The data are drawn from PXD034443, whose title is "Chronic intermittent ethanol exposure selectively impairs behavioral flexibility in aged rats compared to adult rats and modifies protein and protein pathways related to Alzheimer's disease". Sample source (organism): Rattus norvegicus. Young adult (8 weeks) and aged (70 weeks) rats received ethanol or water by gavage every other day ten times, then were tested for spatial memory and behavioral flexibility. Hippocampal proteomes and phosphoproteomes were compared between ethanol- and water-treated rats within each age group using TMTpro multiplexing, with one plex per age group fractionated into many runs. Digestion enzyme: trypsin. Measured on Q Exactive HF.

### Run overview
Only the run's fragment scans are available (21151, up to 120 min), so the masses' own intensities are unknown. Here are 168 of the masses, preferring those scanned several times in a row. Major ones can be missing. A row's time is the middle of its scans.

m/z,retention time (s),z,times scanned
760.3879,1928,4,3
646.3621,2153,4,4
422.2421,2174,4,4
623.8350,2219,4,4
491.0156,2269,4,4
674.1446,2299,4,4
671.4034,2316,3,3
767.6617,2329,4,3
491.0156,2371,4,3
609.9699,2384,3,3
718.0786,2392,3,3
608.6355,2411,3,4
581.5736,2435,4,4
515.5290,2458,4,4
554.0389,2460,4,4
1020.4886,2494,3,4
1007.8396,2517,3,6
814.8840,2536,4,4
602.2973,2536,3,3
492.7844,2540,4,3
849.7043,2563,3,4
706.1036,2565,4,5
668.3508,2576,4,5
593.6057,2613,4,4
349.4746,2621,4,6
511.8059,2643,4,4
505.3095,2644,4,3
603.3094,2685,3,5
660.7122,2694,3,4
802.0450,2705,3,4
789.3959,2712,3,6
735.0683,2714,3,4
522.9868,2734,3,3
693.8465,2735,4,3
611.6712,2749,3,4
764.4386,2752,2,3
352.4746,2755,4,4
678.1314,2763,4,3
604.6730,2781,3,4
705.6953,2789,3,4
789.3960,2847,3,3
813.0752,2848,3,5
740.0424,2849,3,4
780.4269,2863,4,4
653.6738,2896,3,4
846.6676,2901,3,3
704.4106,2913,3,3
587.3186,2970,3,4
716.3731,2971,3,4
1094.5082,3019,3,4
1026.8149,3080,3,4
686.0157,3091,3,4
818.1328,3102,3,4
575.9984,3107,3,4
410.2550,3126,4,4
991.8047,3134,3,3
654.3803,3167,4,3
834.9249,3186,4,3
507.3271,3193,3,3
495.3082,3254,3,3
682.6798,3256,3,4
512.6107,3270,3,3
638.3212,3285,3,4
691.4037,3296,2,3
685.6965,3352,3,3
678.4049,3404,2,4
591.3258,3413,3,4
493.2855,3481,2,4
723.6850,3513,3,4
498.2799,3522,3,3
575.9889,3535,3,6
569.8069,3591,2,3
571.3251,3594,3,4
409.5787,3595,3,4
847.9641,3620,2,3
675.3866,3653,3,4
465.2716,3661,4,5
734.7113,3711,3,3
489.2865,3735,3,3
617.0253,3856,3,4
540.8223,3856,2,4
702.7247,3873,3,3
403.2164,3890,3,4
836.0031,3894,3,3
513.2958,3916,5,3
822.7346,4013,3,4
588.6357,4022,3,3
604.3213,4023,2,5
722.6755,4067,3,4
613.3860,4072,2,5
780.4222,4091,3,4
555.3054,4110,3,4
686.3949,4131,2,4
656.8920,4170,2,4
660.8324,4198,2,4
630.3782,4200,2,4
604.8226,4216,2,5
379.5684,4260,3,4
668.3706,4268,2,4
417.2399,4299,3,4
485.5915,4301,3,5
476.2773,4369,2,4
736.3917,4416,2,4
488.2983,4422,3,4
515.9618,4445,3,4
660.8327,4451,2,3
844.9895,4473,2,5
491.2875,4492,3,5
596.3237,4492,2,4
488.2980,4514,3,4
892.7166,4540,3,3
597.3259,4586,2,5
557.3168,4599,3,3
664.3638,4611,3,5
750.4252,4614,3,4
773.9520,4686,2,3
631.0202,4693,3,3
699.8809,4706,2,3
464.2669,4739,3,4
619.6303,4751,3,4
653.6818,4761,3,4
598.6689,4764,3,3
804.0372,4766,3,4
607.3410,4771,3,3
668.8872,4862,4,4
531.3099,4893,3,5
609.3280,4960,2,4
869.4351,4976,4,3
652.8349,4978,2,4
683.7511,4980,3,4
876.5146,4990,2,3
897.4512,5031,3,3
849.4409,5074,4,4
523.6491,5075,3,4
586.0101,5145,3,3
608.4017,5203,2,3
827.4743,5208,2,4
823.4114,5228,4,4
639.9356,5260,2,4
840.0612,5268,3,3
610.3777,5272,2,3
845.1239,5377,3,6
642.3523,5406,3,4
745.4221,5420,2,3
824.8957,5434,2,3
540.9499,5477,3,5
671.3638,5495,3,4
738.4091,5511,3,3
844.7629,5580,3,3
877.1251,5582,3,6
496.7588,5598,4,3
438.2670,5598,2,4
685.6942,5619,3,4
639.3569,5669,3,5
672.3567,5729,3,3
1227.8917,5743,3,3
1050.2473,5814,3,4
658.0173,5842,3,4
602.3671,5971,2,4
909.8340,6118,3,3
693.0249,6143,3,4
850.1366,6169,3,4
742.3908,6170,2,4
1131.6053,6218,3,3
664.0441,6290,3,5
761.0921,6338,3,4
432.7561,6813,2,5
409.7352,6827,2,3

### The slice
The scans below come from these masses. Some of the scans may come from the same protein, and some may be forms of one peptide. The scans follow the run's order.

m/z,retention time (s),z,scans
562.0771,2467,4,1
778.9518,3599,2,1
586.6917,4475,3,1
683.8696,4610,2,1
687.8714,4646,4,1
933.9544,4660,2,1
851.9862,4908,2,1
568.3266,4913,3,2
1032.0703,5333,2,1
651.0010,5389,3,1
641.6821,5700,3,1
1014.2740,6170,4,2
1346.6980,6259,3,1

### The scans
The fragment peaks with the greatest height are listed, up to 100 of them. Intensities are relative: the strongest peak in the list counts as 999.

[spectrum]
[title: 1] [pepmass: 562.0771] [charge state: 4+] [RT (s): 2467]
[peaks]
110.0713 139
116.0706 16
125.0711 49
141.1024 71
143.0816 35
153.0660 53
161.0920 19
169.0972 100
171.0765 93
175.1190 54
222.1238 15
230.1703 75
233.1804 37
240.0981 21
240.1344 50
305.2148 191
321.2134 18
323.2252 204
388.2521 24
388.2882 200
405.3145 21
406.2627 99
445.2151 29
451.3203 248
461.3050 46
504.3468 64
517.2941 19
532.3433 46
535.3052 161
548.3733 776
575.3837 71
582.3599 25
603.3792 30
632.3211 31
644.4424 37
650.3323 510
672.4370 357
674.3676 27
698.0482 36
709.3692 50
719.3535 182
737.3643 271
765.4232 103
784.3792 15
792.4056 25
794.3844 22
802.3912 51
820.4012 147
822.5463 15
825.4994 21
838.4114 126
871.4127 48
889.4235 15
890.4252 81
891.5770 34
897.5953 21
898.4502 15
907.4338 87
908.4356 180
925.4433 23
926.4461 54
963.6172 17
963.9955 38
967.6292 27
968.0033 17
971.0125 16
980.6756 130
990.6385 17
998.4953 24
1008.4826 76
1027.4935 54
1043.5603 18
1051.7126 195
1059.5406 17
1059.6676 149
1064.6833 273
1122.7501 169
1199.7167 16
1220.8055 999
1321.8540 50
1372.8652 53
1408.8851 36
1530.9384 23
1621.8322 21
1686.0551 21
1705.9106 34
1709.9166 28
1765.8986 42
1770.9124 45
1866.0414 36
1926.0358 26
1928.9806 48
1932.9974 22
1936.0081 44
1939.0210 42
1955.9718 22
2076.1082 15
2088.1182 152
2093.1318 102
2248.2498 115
Sequence: [TMTpro]-TEN[Deamidated]STSTPAAK[TMTpro]PK[TMTpro]
Confidence: 99%
Also possible: n/a
What each peak is: 451.3203 (y1), 548.3733 (y2), 980.6756 (y3), 1051.7126 (y4), 1122.7501 (y5), 406.2627 (b1), 535.3052 (b2), 650.3323 (b3), 737.3643 (b4), 838.4114 (b5), 925.4433 (b6), 517.2941 (b2-H2O), 632.3211 (b3-H2O), 719.3535 (b4-H2O), 820.4012 (b5-H2O), 907.4338 (b6-H2O), 1008.4826 (b7-H2O), 709.3692 (a4), 240.1344 (internal PAA), 575.3837 (internal AAK[TMTpro]), 672.4370 (internal PAAK[TMTpro]), 305.2148 (whole tag)

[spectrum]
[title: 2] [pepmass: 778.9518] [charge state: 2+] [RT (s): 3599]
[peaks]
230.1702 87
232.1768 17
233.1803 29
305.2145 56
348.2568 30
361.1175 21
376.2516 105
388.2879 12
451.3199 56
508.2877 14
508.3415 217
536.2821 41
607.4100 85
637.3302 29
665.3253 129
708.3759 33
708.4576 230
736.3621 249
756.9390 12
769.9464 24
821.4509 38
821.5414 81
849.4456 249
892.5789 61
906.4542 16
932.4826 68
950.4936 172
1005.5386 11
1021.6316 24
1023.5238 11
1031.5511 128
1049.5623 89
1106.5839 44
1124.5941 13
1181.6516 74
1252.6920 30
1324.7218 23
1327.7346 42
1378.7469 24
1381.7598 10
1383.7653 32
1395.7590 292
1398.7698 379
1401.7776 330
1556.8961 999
Sequence: [TMTpro]-AC[Carbamidomethyl]EAITVGK[TMTpro]
Confidence: 99%
Also possible: n/a
What each peak is: 451.3199 (y1), 508.3415 (y2), 607.4100 (y3), 708.4576 (y4), 821.5414 (y5), 892.5789 (y6), 1181.6516 (y8), 376.2516 (b1), 536.2821 (b2), 665.3253 (b3), 736.3621 (b4), 849.4456 (b5), 950.4936 (b6), 1049.5623 (b7), 1106.5839 (b8), 932.4826 (b6-H2O), 1031.5511 (b7-H2O), 348.2568 (a1), 508.2877 (a2), 637.3302 (a3), 821.4509 (a5), 769.9464 (parent-H2O²⁺), 1556.8961 (parent), 361.1175 (internal C[Carbamidomethyl]EA), 305.2145 (whole tag)

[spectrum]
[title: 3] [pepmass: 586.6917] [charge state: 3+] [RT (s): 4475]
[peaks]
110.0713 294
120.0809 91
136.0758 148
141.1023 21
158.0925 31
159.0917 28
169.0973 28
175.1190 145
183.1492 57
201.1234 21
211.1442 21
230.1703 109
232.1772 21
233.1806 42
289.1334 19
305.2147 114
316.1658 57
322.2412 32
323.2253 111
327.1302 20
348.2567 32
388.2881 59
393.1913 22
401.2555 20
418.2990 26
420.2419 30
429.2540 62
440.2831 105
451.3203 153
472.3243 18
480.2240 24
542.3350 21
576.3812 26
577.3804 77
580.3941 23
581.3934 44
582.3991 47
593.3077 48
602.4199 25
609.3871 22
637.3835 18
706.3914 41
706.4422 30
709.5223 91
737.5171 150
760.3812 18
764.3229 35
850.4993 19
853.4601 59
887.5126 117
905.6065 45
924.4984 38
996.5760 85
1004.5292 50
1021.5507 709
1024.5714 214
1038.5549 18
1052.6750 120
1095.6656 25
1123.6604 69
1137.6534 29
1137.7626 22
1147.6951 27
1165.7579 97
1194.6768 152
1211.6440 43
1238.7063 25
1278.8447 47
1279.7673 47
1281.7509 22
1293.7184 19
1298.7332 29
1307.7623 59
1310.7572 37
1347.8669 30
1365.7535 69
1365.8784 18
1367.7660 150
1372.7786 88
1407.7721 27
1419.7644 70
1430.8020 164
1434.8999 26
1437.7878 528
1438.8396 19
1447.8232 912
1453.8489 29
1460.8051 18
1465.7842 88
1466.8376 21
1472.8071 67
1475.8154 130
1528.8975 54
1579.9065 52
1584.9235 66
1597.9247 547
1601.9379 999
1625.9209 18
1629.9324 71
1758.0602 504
Sequence: [TMTpro]-K[TMTpro]PAFILSSMR
Confidence: 99%
Also possible: n/a
What each peak is: 175.1190 (y1), 393.1913 (y3), 480.2240 (y4), 593.3077 (y5), 706.3914 (y6), 853.4601 (y7), 924.4984 (y8), 1021.5507 (y9), 737.5171 (b1), 905.6065 (b3), 1052.6750 (b4), 1165.7579 (b5), 1278.8447 (b6), 1365.8784 (b7), 158.0925 (y1-NH3), 289.1334 (y2-NH3), 1004.5292 (y9-NH3), 1347.8669 (b7-H2O), 1434.8999 (b8-H2O), 709.5223 (a1), 1137.7626 (a5), 1758.0602 (parent), 120.0809 (imm F), 305.2147 (whole tag)

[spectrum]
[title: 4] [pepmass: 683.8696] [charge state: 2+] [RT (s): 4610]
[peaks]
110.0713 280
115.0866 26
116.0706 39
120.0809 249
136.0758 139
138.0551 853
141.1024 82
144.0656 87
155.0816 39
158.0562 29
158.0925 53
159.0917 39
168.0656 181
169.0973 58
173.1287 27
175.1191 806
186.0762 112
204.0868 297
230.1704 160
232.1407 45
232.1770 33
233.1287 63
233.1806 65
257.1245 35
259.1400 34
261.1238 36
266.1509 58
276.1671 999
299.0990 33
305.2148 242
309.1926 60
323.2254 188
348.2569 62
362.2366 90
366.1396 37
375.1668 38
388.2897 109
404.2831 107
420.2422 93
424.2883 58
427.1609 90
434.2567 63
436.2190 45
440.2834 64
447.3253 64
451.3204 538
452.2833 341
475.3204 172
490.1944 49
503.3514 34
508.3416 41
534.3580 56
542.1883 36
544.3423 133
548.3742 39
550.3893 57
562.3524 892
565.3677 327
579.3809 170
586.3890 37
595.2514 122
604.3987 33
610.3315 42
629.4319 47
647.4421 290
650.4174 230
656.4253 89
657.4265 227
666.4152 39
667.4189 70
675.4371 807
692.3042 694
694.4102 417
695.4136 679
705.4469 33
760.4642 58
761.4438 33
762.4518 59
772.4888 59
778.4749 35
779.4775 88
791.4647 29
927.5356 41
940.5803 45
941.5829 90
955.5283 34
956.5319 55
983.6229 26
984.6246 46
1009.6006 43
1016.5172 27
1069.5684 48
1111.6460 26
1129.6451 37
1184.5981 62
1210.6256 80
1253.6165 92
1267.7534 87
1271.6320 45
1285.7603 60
Sequence: [TMTpro]-GLSLPPAC[Trioxidation]TR
Confidence: 90%
Also possible: n/a
What each peak is: 175.1191 (y1), 276.1671 (y2), 427.1609 (y3), 595.2514 (y5), 692.3042 (y6), 362.2366 (b1), 475.3204 (b2), 562.3524 (b3), 675.4371 (b4), 772.4888 (b5), 940.5803 (b7), 158.0925 (y1-NH3), 259.1400 (y2-NH3), 544.3423 (b3-H2O), 657.4265 (b4-H2O), 447.3253 (a2), 534.3580 (a3), 647.4421 (a4), 266.1509 (internal PPA), 305.2148 (whole tag)

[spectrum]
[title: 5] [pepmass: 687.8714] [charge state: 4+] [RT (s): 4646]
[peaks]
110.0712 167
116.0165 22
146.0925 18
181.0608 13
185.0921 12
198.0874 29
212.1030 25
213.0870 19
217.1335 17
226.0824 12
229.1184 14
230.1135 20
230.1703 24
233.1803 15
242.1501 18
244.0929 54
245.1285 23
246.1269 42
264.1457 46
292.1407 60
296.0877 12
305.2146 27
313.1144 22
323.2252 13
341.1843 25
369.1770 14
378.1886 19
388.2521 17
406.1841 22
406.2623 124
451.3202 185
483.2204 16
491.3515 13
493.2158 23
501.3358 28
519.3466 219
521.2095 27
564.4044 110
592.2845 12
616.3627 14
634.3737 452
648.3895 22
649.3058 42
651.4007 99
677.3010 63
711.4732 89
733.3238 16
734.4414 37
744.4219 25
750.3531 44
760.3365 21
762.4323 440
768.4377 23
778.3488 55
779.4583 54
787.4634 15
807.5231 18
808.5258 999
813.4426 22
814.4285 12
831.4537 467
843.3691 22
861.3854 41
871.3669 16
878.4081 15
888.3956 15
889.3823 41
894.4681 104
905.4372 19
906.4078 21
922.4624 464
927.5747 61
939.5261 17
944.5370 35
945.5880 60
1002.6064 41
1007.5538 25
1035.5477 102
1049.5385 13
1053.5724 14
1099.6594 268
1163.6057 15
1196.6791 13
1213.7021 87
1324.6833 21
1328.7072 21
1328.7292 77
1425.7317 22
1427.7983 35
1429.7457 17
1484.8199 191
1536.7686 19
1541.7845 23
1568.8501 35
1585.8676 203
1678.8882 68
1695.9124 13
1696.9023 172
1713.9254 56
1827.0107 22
Sequence: [TMTpro]-TLDQC[Carbamidomethyl]IQTGVDNPGHPFIK[TMTpro]
Confidence: 99%
Also possible: n/a
What each peak is: 451.3202 (y1), 564.4044 (y2), 711.4732 (y3), 808.5258 (y4), 945.5880 (y5), 1002.6064 (y6), 1099.6594 (y7), 1213.7021 (y8), 1328.7292 (y9), 1427.7983 (y10), 1484.8199 (y11), 1585.8676 (y12), 1713.9254 (y13), 1827.0107 (y14), 406.2623 (b1), 519.3466 (b2), 634.3737 (b3), 762.4323 (b4), 922.4624 (b5), 1035.5477 (b6), 1163.6057 (b7), 1196.6791 (y8-NH3), 1568.8501 (y12-NH3), 1695.9124 (y13-H2O), 1696.9023 (y13-NH3), 1049.5385 (y16-NH3²⁺), 501.3358 (b2-H2O), 616.3627 (b3-H2O), 744.4219 (b4-H2O), 905.4372 (b5-NH3), 491.3515 (a2), 734.4414 (a4), 894.4681 (a5), 1007.5538 (a6), 212.1030 (internal NP), 217.1335 (internal PF-CO), 229.1184 (internal LD), 230.1135 (internal QT), 242.1501 (internal IQ), 244.0929 (internal DQ), 245.1285 (internal PF), 292.1407 (internal PGH), 406.1841 (internal NPGH), 110.0712 (imm H), 305.2146 (whole tag)

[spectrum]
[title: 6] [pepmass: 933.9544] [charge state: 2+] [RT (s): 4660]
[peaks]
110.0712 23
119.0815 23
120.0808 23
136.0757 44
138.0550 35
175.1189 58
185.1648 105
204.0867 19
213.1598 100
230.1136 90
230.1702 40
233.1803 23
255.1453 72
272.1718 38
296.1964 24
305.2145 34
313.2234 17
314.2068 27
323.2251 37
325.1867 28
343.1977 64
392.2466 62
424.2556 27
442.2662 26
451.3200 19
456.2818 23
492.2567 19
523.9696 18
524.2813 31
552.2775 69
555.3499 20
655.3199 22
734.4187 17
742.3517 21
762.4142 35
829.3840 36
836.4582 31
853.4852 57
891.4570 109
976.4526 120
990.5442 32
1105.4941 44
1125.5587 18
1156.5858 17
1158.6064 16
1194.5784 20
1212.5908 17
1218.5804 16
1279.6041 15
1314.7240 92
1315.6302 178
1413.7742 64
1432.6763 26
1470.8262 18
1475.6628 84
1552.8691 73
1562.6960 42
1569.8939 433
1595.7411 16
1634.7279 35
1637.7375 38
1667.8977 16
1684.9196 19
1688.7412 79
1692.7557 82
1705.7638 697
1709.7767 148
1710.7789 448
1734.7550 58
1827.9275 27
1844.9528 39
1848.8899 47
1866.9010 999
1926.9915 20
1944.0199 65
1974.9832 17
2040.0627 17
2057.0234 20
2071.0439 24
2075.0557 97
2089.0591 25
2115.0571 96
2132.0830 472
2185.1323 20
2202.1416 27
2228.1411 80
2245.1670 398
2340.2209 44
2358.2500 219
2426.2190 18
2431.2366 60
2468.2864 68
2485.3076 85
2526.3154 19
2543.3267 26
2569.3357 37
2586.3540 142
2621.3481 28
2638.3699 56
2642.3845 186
Sequence: [TMTpro]-SC[Carbamidomethyl]PLEFSSYGYPR
Confidence: 90%
Also possible: n/a
What each peak is: 175.1189 (y1), 272.1718 (y2), 492.2567 (y4), 655.3199 (y5), 742.3517 (y6), 829.3840 (y7), 976.4526 (y8), 1105.4941 (y9), 1218.5804 (y10), 1315.6302 (y11), 1475.6628 (y12), 392.2466 (b1), 552.2775 (b2), 762.4142 (b4), 891.4570 (b5), 1125.5587 (b7), 1212.5908 (b8), 1432.6763 (b10), 1595.7411 (b11), 255.1453 (y2-NH3), 1194.5784 (b8-H2O), 524.2813 (a2), 734.4187 (a4), 1866.9010 (parent), 120.0808 (imm F), 136.0757 (imm Y), 305.2145 (whole tag)

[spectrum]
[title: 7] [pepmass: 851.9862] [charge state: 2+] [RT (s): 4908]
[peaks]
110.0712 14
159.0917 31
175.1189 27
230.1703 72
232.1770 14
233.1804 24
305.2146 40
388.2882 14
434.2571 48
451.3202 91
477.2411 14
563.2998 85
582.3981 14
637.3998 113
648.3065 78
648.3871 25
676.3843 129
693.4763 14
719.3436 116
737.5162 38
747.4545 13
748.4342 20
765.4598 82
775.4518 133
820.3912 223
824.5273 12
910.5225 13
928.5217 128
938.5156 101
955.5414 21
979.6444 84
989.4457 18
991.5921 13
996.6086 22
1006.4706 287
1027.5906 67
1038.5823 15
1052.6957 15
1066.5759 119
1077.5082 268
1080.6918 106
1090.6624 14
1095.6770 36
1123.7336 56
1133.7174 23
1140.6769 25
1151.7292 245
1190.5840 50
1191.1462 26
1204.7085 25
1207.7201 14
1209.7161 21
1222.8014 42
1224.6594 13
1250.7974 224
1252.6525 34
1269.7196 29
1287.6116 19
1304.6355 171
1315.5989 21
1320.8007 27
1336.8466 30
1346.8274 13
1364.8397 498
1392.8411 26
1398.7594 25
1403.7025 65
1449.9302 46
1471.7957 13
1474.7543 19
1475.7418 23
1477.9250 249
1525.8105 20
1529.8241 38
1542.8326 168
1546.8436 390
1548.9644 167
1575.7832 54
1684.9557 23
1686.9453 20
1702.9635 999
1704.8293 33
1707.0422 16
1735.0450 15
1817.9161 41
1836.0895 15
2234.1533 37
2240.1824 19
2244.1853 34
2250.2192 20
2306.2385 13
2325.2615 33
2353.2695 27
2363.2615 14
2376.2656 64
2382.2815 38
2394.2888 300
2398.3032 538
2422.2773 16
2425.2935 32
Sequence: [TMTpro]-EEIVYQWK[TMTpro]
Confidence: 99%
Also possible: n/a
What each peak is: 451.3202 (y1), 637.3998 (y2), 765.4598 (y3), 928.5217 (y4), 1027.5906 (y5), 1140.6769 (y6), 1269.7196 (y7), 434.2571 (b1), 563.2998 (b2), 676.3843 (b3), 775.4518 (b4), 938.5156 (b5), 1066.5759 (b6), 1252.6525 (b7), 748.4342 (y3-NH3), 648.3871 (a3), 747.4545 (a4), 910.5225 (a5), 1038.5823 (a6), 1224.6594 (a7), 1702.9635 (parent), 159.0917 (imm W), 305.2146 (whole tag)

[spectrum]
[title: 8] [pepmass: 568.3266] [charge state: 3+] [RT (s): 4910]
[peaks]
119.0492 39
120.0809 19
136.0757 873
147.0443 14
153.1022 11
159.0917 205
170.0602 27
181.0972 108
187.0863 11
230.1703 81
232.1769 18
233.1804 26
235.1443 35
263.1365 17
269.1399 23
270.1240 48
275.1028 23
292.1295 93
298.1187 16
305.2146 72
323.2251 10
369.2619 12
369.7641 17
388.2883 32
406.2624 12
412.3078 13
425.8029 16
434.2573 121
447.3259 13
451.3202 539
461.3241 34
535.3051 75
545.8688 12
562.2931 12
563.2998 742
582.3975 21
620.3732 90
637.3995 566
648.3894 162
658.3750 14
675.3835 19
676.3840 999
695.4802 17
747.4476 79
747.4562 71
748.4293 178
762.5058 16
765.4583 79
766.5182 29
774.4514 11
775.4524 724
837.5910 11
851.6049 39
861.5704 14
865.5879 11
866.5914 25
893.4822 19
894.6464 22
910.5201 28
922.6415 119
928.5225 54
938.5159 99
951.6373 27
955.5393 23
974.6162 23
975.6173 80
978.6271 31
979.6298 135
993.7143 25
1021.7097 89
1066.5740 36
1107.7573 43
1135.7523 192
Same neutral mass as scan 7, at another charge and at about the same time. Recurring here: that scan's b3, b4, b5, b6, y1, y2, y3 and y4.
Sequence: [TMTpro]-EEIVYQWK[TMTpro]
Confidence: 99%
Also possible: n/a
What each peak is: 451.3202 (y1), 637.3995 (y2), 765.4583 (y3), 928.5225 (y4), 434.2573 (b1), 563.2998 (b2), 676.3840 (b3), 775.4524 (b4), 938.5159 (b5), 1066.5740 (b6), 620.3732 (y2-NH3), 747.4476 (y3-H2O), 748.4293 (y3-NH3), 658.3750 (b3-H2O), 406.2624 (a1), 535.3051 (a2), 648.3894 (a3), 747.4562 (a4), 910.5201 (a5), 292.1295 (internal YQ), 136.0757 (imm Y), 159.0917 (imm W), 305.2146 (whole tag)

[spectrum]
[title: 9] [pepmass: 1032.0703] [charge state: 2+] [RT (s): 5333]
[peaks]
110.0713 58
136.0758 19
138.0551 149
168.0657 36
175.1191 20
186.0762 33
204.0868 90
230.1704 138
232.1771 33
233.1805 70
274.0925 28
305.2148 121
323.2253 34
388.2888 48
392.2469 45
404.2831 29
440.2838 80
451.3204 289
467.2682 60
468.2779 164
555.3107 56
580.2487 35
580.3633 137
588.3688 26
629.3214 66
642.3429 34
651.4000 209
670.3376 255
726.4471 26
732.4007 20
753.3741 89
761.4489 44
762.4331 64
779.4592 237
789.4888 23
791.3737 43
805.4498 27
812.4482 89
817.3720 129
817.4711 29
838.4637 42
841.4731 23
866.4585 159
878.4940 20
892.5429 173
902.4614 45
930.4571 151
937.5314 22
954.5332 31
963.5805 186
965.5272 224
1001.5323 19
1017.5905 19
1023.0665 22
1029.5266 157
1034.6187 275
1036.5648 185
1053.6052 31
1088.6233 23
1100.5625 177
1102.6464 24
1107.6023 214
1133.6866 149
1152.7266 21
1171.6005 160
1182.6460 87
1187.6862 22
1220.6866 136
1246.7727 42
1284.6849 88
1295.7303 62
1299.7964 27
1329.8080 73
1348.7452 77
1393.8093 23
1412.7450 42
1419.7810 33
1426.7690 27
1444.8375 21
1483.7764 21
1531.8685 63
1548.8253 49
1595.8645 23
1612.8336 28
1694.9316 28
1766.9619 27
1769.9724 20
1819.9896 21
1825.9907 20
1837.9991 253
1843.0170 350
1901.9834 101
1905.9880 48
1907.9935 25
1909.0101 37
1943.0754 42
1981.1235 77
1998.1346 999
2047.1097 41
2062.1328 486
Sequence: [TMTpro]-YSDM[Oxidation]IVAAIQAEK[TMTpro]
Confidence: 99%
Also possible: n/a
What each peak is: 451.3204 (y1), 580.3633 (y2), 651.4000 (y3), 779.4592 (y4), 892.5429 (y5), 963.5805 (y6), 1034.6187 (y7), 1133.6866 (y8), 1246.7727 (y9), 1393.8093 (y10), 1595.8645 (y12), 468.2779 (b1), 555.3107 (b2), 670.3376 (b3), 817.3720 (b4), 930.4571 (b5), 1029.5266 (b6), 1100.5625 (b7), 1171.6005 (b8), 1284.6849 (b9), 1412.7450 (b10), 1483.7764 (b11), 1612.8336 (b12), 761.4489 (y4-H2O), 762.4331 (y4-NH3), 1017.5905 (y7-NH3), 1329.8080 (y10-CH4SO), 1444.8375 (y11-CH4SO), 1531.8685 (y12-CH4SO), 753.3741 (b4-CH4SO), 866.4585 (b5-CH4SO), 965.5272 (b6-CH4SO), 1036.5648 (b7-CH4SO), 1107.6023 (b8-CH4SO), 1220.6866 (b9-CH4SO), 1348.7452 (b10-CH4SO), 1419.7810 (b11-CH4SO), 1548.8253 (b12-CH4SO), 440.2838 (a1), 642.3429 (a3), 902.4614 (a5), 1001.5323 (a6), 1023.0665 (parent-H2O²⁺), 136.0758 (imm Y), 305.2148 (whole tag)

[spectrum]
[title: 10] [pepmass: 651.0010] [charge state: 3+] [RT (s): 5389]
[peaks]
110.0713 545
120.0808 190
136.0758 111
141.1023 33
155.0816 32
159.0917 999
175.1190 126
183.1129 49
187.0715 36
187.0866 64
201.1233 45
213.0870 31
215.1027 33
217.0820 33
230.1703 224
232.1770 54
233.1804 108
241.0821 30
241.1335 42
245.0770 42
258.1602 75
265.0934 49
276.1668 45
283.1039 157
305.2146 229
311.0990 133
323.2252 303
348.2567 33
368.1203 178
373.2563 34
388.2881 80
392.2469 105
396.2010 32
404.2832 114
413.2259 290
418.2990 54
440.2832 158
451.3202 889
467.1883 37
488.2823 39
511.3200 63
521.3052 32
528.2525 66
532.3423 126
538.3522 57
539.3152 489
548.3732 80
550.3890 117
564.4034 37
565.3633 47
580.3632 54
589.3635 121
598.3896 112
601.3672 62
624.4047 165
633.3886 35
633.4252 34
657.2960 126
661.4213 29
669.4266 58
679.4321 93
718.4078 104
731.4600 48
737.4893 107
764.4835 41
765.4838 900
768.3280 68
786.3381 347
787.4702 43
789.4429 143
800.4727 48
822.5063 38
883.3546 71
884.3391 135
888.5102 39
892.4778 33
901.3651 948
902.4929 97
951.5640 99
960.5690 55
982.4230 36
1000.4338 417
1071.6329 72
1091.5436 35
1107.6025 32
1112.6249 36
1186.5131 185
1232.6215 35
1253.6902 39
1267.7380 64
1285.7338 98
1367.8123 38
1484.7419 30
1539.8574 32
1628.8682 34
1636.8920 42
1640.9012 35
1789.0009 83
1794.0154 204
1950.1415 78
Sequence: [TMTpro]-SFLIWVN[Deamidated]EEDHTR
Confidence: 99%
Also possible: n/a
What each peak is: 175.1190 (y1), 276.1668 (y2), 413.2259 (y3), 528.2525 (y4), 657.2960 (y5), 786.3381 (y6), 901.3651 (y7), 1000.4338 (y8), 1186.5131 (y9), 392.2469 (b1), 539.3152 (b2), 765.4838 (b4), 951.5640 (b5), 396.2010 (y3-NH3), 768.3280 (y6-H2O), 883.3546 (y7-H2O), 884.3391 (y7-NH3), 982.4230 (y8-H2O), 521.3052 (b2-H2O), 511.3200 (a2), 624.4047 (a3), 737.4893 (a4), 215.1027 (internal VN[Deamidated]), 217.0820 (internal N[Deamidated]E-CO), 245.0770 (internal N[Deamidated]E), 110.0713 (imm H), 120.0808 (imm F), 159.0917 (imm W), 305.2146 (whole tag)

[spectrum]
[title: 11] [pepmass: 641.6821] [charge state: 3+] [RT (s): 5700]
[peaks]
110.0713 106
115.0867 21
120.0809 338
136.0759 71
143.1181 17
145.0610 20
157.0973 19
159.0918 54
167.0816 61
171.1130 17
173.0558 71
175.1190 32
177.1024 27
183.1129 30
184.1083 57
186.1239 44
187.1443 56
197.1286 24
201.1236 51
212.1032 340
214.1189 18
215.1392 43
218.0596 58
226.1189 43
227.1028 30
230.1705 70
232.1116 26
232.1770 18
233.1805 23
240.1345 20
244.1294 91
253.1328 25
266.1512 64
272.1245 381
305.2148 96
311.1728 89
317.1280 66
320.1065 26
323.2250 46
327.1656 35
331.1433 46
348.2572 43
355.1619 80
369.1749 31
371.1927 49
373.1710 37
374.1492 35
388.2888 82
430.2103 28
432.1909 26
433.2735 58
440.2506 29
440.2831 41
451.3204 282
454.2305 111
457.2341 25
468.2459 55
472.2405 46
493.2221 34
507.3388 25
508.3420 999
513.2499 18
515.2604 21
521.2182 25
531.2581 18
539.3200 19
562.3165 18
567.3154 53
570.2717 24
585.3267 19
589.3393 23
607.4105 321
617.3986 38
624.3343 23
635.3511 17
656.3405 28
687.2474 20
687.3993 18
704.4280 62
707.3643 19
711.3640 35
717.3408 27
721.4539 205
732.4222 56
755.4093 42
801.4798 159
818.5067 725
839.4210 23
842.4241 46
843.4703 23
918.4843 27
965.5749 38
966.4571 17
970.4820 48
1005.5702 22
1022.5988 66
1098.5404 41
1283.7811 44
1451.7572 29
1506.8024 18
Sequence: DGVVTIGC[Carbamidomethyl]VGFPNVGK[TMTpro]
Confidence: 99%
Also possible: n/a
What each peak is: 451.3204 (y1), 508.3420 (y2), 607.4105 (y3), 721.4539 (y4), 818.5067 (y5), 965.5749 (y6), 1022.5988 (y7), 173.0558 (b2), 272.1245 (b3), 371.1927 (b4), 472.2405 (b5), 585.3267 (b6), 704.4280 (y4-NH3), 801.4798 (y5-NH3), 1005.5702 (y7-NH3), 454.2305 (b5-H2O), 567.3154 (b6-H2O), 624.3343 (b7-H2O), 145.0610 (a2), 244.1294 (a3), 143.1181 (internal IG-CO), 157.0973 (internal GV), 171.1130 (internal IG), 183.1129 (internal VT-H2O), 184.1083 (internal PN-CO), 186.1239 (internal NV-CO), 187.1443 (internal TI-CO), 197.1286 (internal TI-H2O), 201.1236 (internal VT), 212.1032 (internal PN), 214.1189 (internal NV), 215.1392 (internal TI), 218.0596 (internal GC[Carbamidomethyl]), 311.1728 (internal PNV), 317.1280 (internal GC[Carbamidomethyl]V), 331.1433 (internal IGC[Carbamidomethyl]), 374.1492 (internal GC[Carbamidomethyl]VG), 430.2103 (internal IGC[Carbamidomethyl]V), 432.1909 (internal TIGC[Carbamidomethyl]), 120.0809 (imm F), 305.2148 (whole tag)

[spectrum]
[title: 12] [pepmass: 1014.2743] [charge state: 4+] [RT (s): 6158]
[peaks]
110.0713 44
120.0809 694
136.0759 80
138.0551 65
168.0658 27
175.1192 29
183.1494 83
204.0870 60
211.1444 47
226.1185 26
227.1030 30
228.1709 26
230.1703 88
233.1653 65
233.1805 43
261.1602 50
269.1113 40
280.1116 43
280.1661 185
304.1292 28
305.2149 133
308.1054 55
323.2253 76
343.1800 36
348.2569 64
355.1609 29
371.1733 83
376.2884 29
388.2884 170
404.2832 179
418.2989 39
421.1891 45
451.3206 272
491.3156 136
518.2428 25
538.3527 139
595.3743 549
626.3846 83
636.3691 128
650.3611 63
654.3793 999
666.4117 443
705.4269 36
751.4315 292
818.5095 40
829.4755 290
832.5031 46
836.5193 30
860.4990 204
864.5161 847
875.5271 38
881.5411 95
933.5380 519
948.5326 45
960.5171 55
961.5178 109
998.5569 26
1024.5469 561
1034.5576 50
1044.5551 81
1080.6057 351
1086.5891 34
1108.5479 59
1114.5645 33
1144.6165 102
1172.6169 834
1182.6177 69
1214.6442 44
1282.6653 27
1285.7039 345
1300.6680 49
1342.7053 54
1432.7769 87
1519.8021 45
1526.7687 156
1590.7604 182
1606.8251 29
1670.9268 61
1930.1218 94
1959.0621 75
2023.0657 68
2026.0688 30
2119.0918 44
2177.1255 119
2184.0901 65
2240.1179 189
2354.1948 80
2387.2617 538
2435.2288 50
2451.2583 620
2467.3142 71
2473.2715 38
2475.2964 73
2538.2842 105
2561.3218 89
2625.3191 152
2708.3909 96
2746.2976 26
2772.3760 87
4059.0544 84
Sequence: [TMTpro]-VSYPLC[Carbamidomethyl]FIFSSPLGC[Carbamidomethyl]K[TMTpro]PEQQM[Oxidation]MYAGSK[TMTpro]
Confidence: 90%
Also possible: n/a
What each peak is: 451.3206 (y1), 538.3527 (y2), 595.3743 (y3), 666.4117 (y4), 829.4755 (y5), 960.5171 (y6), 404.2832 (b1), 491.3156 (b2), 654.3793 (b3), 751.4315 (b4), 864.5161 (b5), 1024.5469 (b6), 636.3691 (b3-H2O), 376.2884 (a1), 626.3846 (a3), 836.5193 (a5), 183.1494 (internal PL-CO), 211.1444 (internal PL), 227.1030 (internal PE), 233.1653 (internal FI-CO), 261.1602 (internal FI), 280.1116 (internal C[Carbamidomethyl]F-CO), 308.1054 (internal C[Carbamidomethyl]F), 355.1609 (internal PEQ), 371.1733 (internal PLC[Carbamidomethyl]), 421.1891 (internal LC[Carbamidomethyl]F), 518.2428 (internal PLC[Carbamidomethyl]F), 650.3611 (internal GC[Carbamidomethyl]K[TMTpro]), 860.4990 (internal PLGC[Carbamidomethyl]K[TMTpro]), 120.0809 (imm F), 136.0759 (imm Y), 305.2149 (whole tag)

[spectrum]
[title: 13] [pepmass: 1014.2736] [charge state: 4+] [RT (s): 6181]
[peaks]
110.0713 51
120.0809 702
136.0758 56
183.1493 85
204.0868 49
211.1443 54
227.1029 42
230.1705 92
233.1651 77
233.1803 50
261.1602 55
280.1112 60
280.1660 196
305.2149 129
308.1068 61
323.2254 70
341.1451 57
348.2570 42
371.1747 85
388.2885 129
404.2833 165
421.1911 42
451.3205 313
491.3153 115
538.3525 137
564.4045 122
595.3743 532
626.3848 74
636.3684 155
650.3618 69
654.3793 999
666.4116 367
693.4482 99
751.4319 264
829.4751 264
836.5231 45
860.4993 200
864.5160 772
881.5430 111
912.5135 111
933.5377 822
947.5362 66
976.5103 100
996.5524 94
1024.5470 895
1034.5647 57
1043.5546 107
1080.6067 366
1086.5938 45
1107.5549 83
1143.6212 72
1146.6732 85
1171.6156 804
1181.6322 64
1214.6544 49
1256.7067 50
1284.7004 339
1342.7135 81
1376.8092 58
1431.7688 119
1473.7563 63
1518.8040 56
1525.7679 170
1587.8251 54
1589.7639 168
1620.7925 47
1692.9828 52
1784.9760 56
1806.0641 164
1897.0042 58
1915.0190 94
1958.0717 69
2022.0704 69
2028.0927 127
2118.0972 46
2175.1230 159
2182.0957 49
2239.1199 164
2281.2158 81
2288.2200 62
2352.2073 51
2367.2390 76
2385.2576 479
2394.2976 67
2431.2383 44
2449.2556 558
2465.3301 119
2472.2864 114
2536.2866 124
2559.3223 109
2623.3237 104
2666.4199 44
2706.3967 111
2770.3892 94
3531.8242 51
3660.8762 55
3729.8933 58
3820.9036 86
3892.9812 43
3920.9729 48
The same precursor as scan 12 and at about the same time. A modification may sit on another residue here, which would move the fragments between the two sites. The peaks in common include that scan's b4, b5, b6, y1, y2, y3, y4 and y5.
Sequence: [TMTpro]-VSYPLC[Carbamidomethyl]FIFSSPLGC[Carbamidomethyl]K[TMTpro]PEQQMM[Oxidation]YAGSK[TMTpro]
Confidence: 95%
Also possible: n/a
What each peak is: 451.3205 (y1), 538.3525 (y2), 595.3743 (y3), 666.4116 (y4), 829.4751 (y5), 976.5103 (y6), 1107.5549 (y7), 1589.7639 (y11), 2022.0704 (y12), 2182.0957 (y13), 2239.1199 (y14), 2352.2073 (y15), 2449.2556 (y16), 2536.2866 (y17), 2623.3237 (y18), 2770.3892 (y19), 404.2833 (b1), 491.3153 (b2), 654.3793 (b3), 751.4319 (b4), 864.5160 (b5), 1024.5470 (b6), 1171.6156 (b7), 1284.7004 (b8), 1431.7688 (b9), 1518.8040 (b10), 2465.3301 (b16), 912.5135 (y6-CH4SO), 1043.5546 (y7-CH4SO), 1525.7679 (y11-CH4SO), 1958.0717 (y12-CH4SO), 2118.0972 (y13-CH4SO), 2175.1230 (y14-CH4SO), 2288.2200 (y15-CH4SO), 2385.2576 (y16-CH4SO), 2431.2383 (y16-H2O), 2472.2864 (y17-CH4SO), 2559.3223 (y18-CH4SO), 2706.3967 (y19-CH4SO), 636.3684 (b3-H2O), 1587.8251 (b11-H2O), 626.3848 (a3), 836.5231 (a5), 996.5524 (a6), 1143.6212 (a7), 1256.7067 (a8), 183.1493 (internal PL-CO), 211.1443 (internal PL), 227.1029 (internal PE), 233.1651 (internal FI-CO), 261.1602 (internal FI), 280.1112 (internal C[Carbamidomethyl]F-CO), 308.1068 (internal C[Carbamidomethyl]F), 371.1747 (internal PLC[Carbamidomethyl]), 421.1911 (internal LC[Carbamidomethyl]F), 650.3618 (internal GC[Carbamidomethyl]K[TMTpro]), 860.4993 (internal PLGC[Carbamidomethyl]K[TMTpro]), 120.0809 (imm F), 136.0758 (imm Y), 305.2149 (whole tag)

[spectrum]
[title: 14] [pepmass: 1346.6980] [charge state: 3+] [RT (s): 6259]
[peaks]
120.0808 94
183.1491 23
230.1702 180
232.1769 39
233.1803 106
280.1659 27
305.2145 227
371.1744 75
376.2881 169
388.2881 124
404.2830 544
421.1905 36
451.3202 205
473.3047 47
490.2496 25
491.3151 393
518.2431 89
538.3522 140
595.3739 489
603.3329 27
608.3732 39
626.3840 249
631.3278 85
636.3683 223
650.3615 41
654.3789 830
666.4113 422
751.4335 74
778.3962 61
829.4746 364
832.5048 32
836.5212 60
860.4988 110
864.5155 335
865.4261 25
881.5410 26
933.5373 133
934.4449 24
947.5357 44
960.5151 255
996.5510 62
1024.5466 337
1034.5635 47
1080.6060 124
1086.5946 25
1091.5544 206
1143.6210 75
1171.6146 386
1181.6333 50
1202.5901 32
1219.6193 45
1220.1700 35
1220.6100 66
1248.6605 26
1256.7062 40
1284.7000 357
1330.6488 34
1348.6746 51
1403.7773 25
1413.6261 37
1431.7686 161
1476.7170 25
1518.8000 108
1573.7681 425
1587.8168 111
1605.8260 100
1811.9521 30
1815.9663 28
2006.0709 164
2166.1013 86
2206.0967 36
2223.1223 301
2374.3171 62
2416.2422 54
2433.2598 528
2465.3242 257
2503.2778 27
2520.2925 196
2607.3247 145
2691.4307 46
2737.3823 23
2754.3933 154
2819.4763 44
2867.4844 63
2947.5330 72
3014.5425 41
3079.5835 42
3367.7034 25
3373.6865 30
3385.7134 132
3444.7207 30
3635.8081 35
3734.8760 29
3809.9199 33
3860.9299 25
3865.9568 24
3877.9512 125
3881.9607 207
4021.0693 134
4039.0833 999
Against scan 13, the neutral mass is about 15.99 Da lighter. The peaks in common include scan 13's b9, b10, b16, y1, y2, y3, y4 and y5. Shifted by that mass: scan 13's y6 to 960.5151, y7 to 1091.5544, y11 to 1573.7681, y12 to 2006.0709, y13 to 2166.1013.
Sequence: [TMTpro]-VSYPLC[Carbamidomethyl]FIFSSPLGC[Carbamidomethyl]K[TMTpro]PEQQMMYAGSK[TMTpro]
Confidence: 99%
Also possible: n/a
What each peak is: 451.3202 (y1), 538.3522 (y2), 595.3739 (y3), 666.4113 (y4), 829.4746 (y5), 960.5151 (y6), 1091.5544 (y7), 1219.6193 (y8), 1476.7170 (y10), 1573.7681 (y11), 2006.0709 (y12), 2166.1013 (y13), 2223.1223 (y14), 2433.2598 (y16), 2520.2925 (y17), 2607.3247 (y18), 2754.3933 (y19), 2867.4844 (y20), 3014.5425 (y21), 404.2830 (b1), 491.3151 (b2), 654.3789 (b3), 751.4335 (b4), 864.5155 (b5), 1024.5466 (b6), 1171.6146 (b7), 1284.7000 (b8), 1431.7686 (b9), 1518.8000 (b10), 1605.8260 (b11), 1815.9663 (b13), 2465.3242 (b16), 2691.4307 (b18), 2819.4763 (b19), 2947.5330 (b20), 1202.5901 (y8-NH3), 1330.6488 (y9-NH3), 2206.0967 (y14-NH3), 2416.2422 (y16-NH3), 2503.2778 (y17-NH3), 2737.3823 (y19-NH3), 3367.7034 (y24-NH3), 473.3047 (b2-H2O), 636.3683 (b3-H2O), 376.2881 (a1), 626.3840 (a3), 836.5212 (a5), 996.5510 (a6), 1143.6210 (a7), 1256.7062 (a8), 1403.7773 (a9), 371.1744 (internal PLC[Carbamidomethyl]), 421.1905 (internal LC[Carbamidomethyl]F), 518.2431 (internal PLC[Carbamidomethyl]F), 631.3278 (internal PLC[Carbamidomethyl]FI), 650.3615 (internal GC[Carbamidomethyl]K[TMTpro]), 778.3962 (internal PLC[Carbamidomethyl]FIF), 860.4988 (internal PLGC[Carbamidomethyl]K[TMTpro]), 120.0808 (imm F), 305.2145 (whole tag)

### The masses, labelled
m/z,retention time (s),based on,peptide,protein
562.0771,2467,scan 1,[TMTpro]-TEN[Deamidated]STSTPAAK[TMTpro]PK[TMTpro],H1-0
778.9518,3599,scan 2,[TMTpro]-AC[Carbamidomethyl]EAITVGK[TMTpro],Gnl1
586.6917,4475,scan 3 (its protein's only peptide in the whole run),[TMTpro]-K[TMTpro]PAFILSSMR,Pla2g6 (rests on one peptide)
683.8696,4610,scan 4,[TMTpro]-GLSLPPAC[Trioxidation]TR,Ckmt1
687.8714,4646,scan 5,[TMTpro]-TLDQC[Carbamidomethyl]IQTGVDNPGHPFIK[TMTpro],Ckmt1 (or a close relative)
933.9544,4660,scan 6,[TMTpro]-SC[Carbamidomethyl]PLEFSSYGYPR,Gabrg2
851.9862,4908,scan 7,[TMTpro]-EEIVYQWK[TMTpro],Gabrg2
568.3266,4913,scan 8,[TMTpro]-EEIVYQWK[TMTpro],Gabrg2
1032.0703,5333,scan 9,[TMTpro]-YSDM[Oxidation]IVAAIQAEK[TMTpro],H1-0
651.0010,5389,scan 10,[TMTpro]-SFLIWVN[Deamidated]EEDHTR,Ckmt1
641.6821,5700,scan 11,DGVVTIGC[Carbamidomethyl]VGFPNVGK[TMTpro],Gnl1
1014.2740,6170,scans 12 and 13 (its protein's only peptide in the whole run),[TMTpro]-VSYPLC[Carbamidomethyl]FIFSSPLGC[Carbamidomethyl]K[TMTpro]PEQQMM[Oxidation]YAGSK[TMTpro],Gmfb (rests on one peptide)
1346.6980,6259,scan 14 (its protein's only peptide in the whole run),[TMTpro]-VSYPLC[Carbamidomethyl]FIFSSPLGC[Carbamidomethyl]K[TMTpro]PEQQMMYAGSK[TMTpro],Gmfb (rests on one peptide)

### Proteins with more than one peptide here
- Scans 1 and 9: 2 peptides of Histone H1.0 (H1-0, P43278). These scans cover residues 2-14 and 28-40 of its 194 residues.
- Scans 2 and 11: 2 peptides of Guanine nucleotide-binding protein-like 1 (Gnl1, Q6MG06). These scans cover residues 293-301 and 358-373 of its 607 residues.
- Scans 4, 5 and 10: 3 peptides of Creatine kinase U-type, mitochondrial (Ckmt1, P25809). These scans cover residues 86-104, 173-182 and 258-270 of its 418 residues. 1 of the peptides could also come from a close relative.
- Scans 6, 7 and 8: 2 peptides of Gamma-aminobutyric acid receptor subunit gamma-2 (Gabrg2, P18508). These scans cover residues 202-222 of its 466 residues.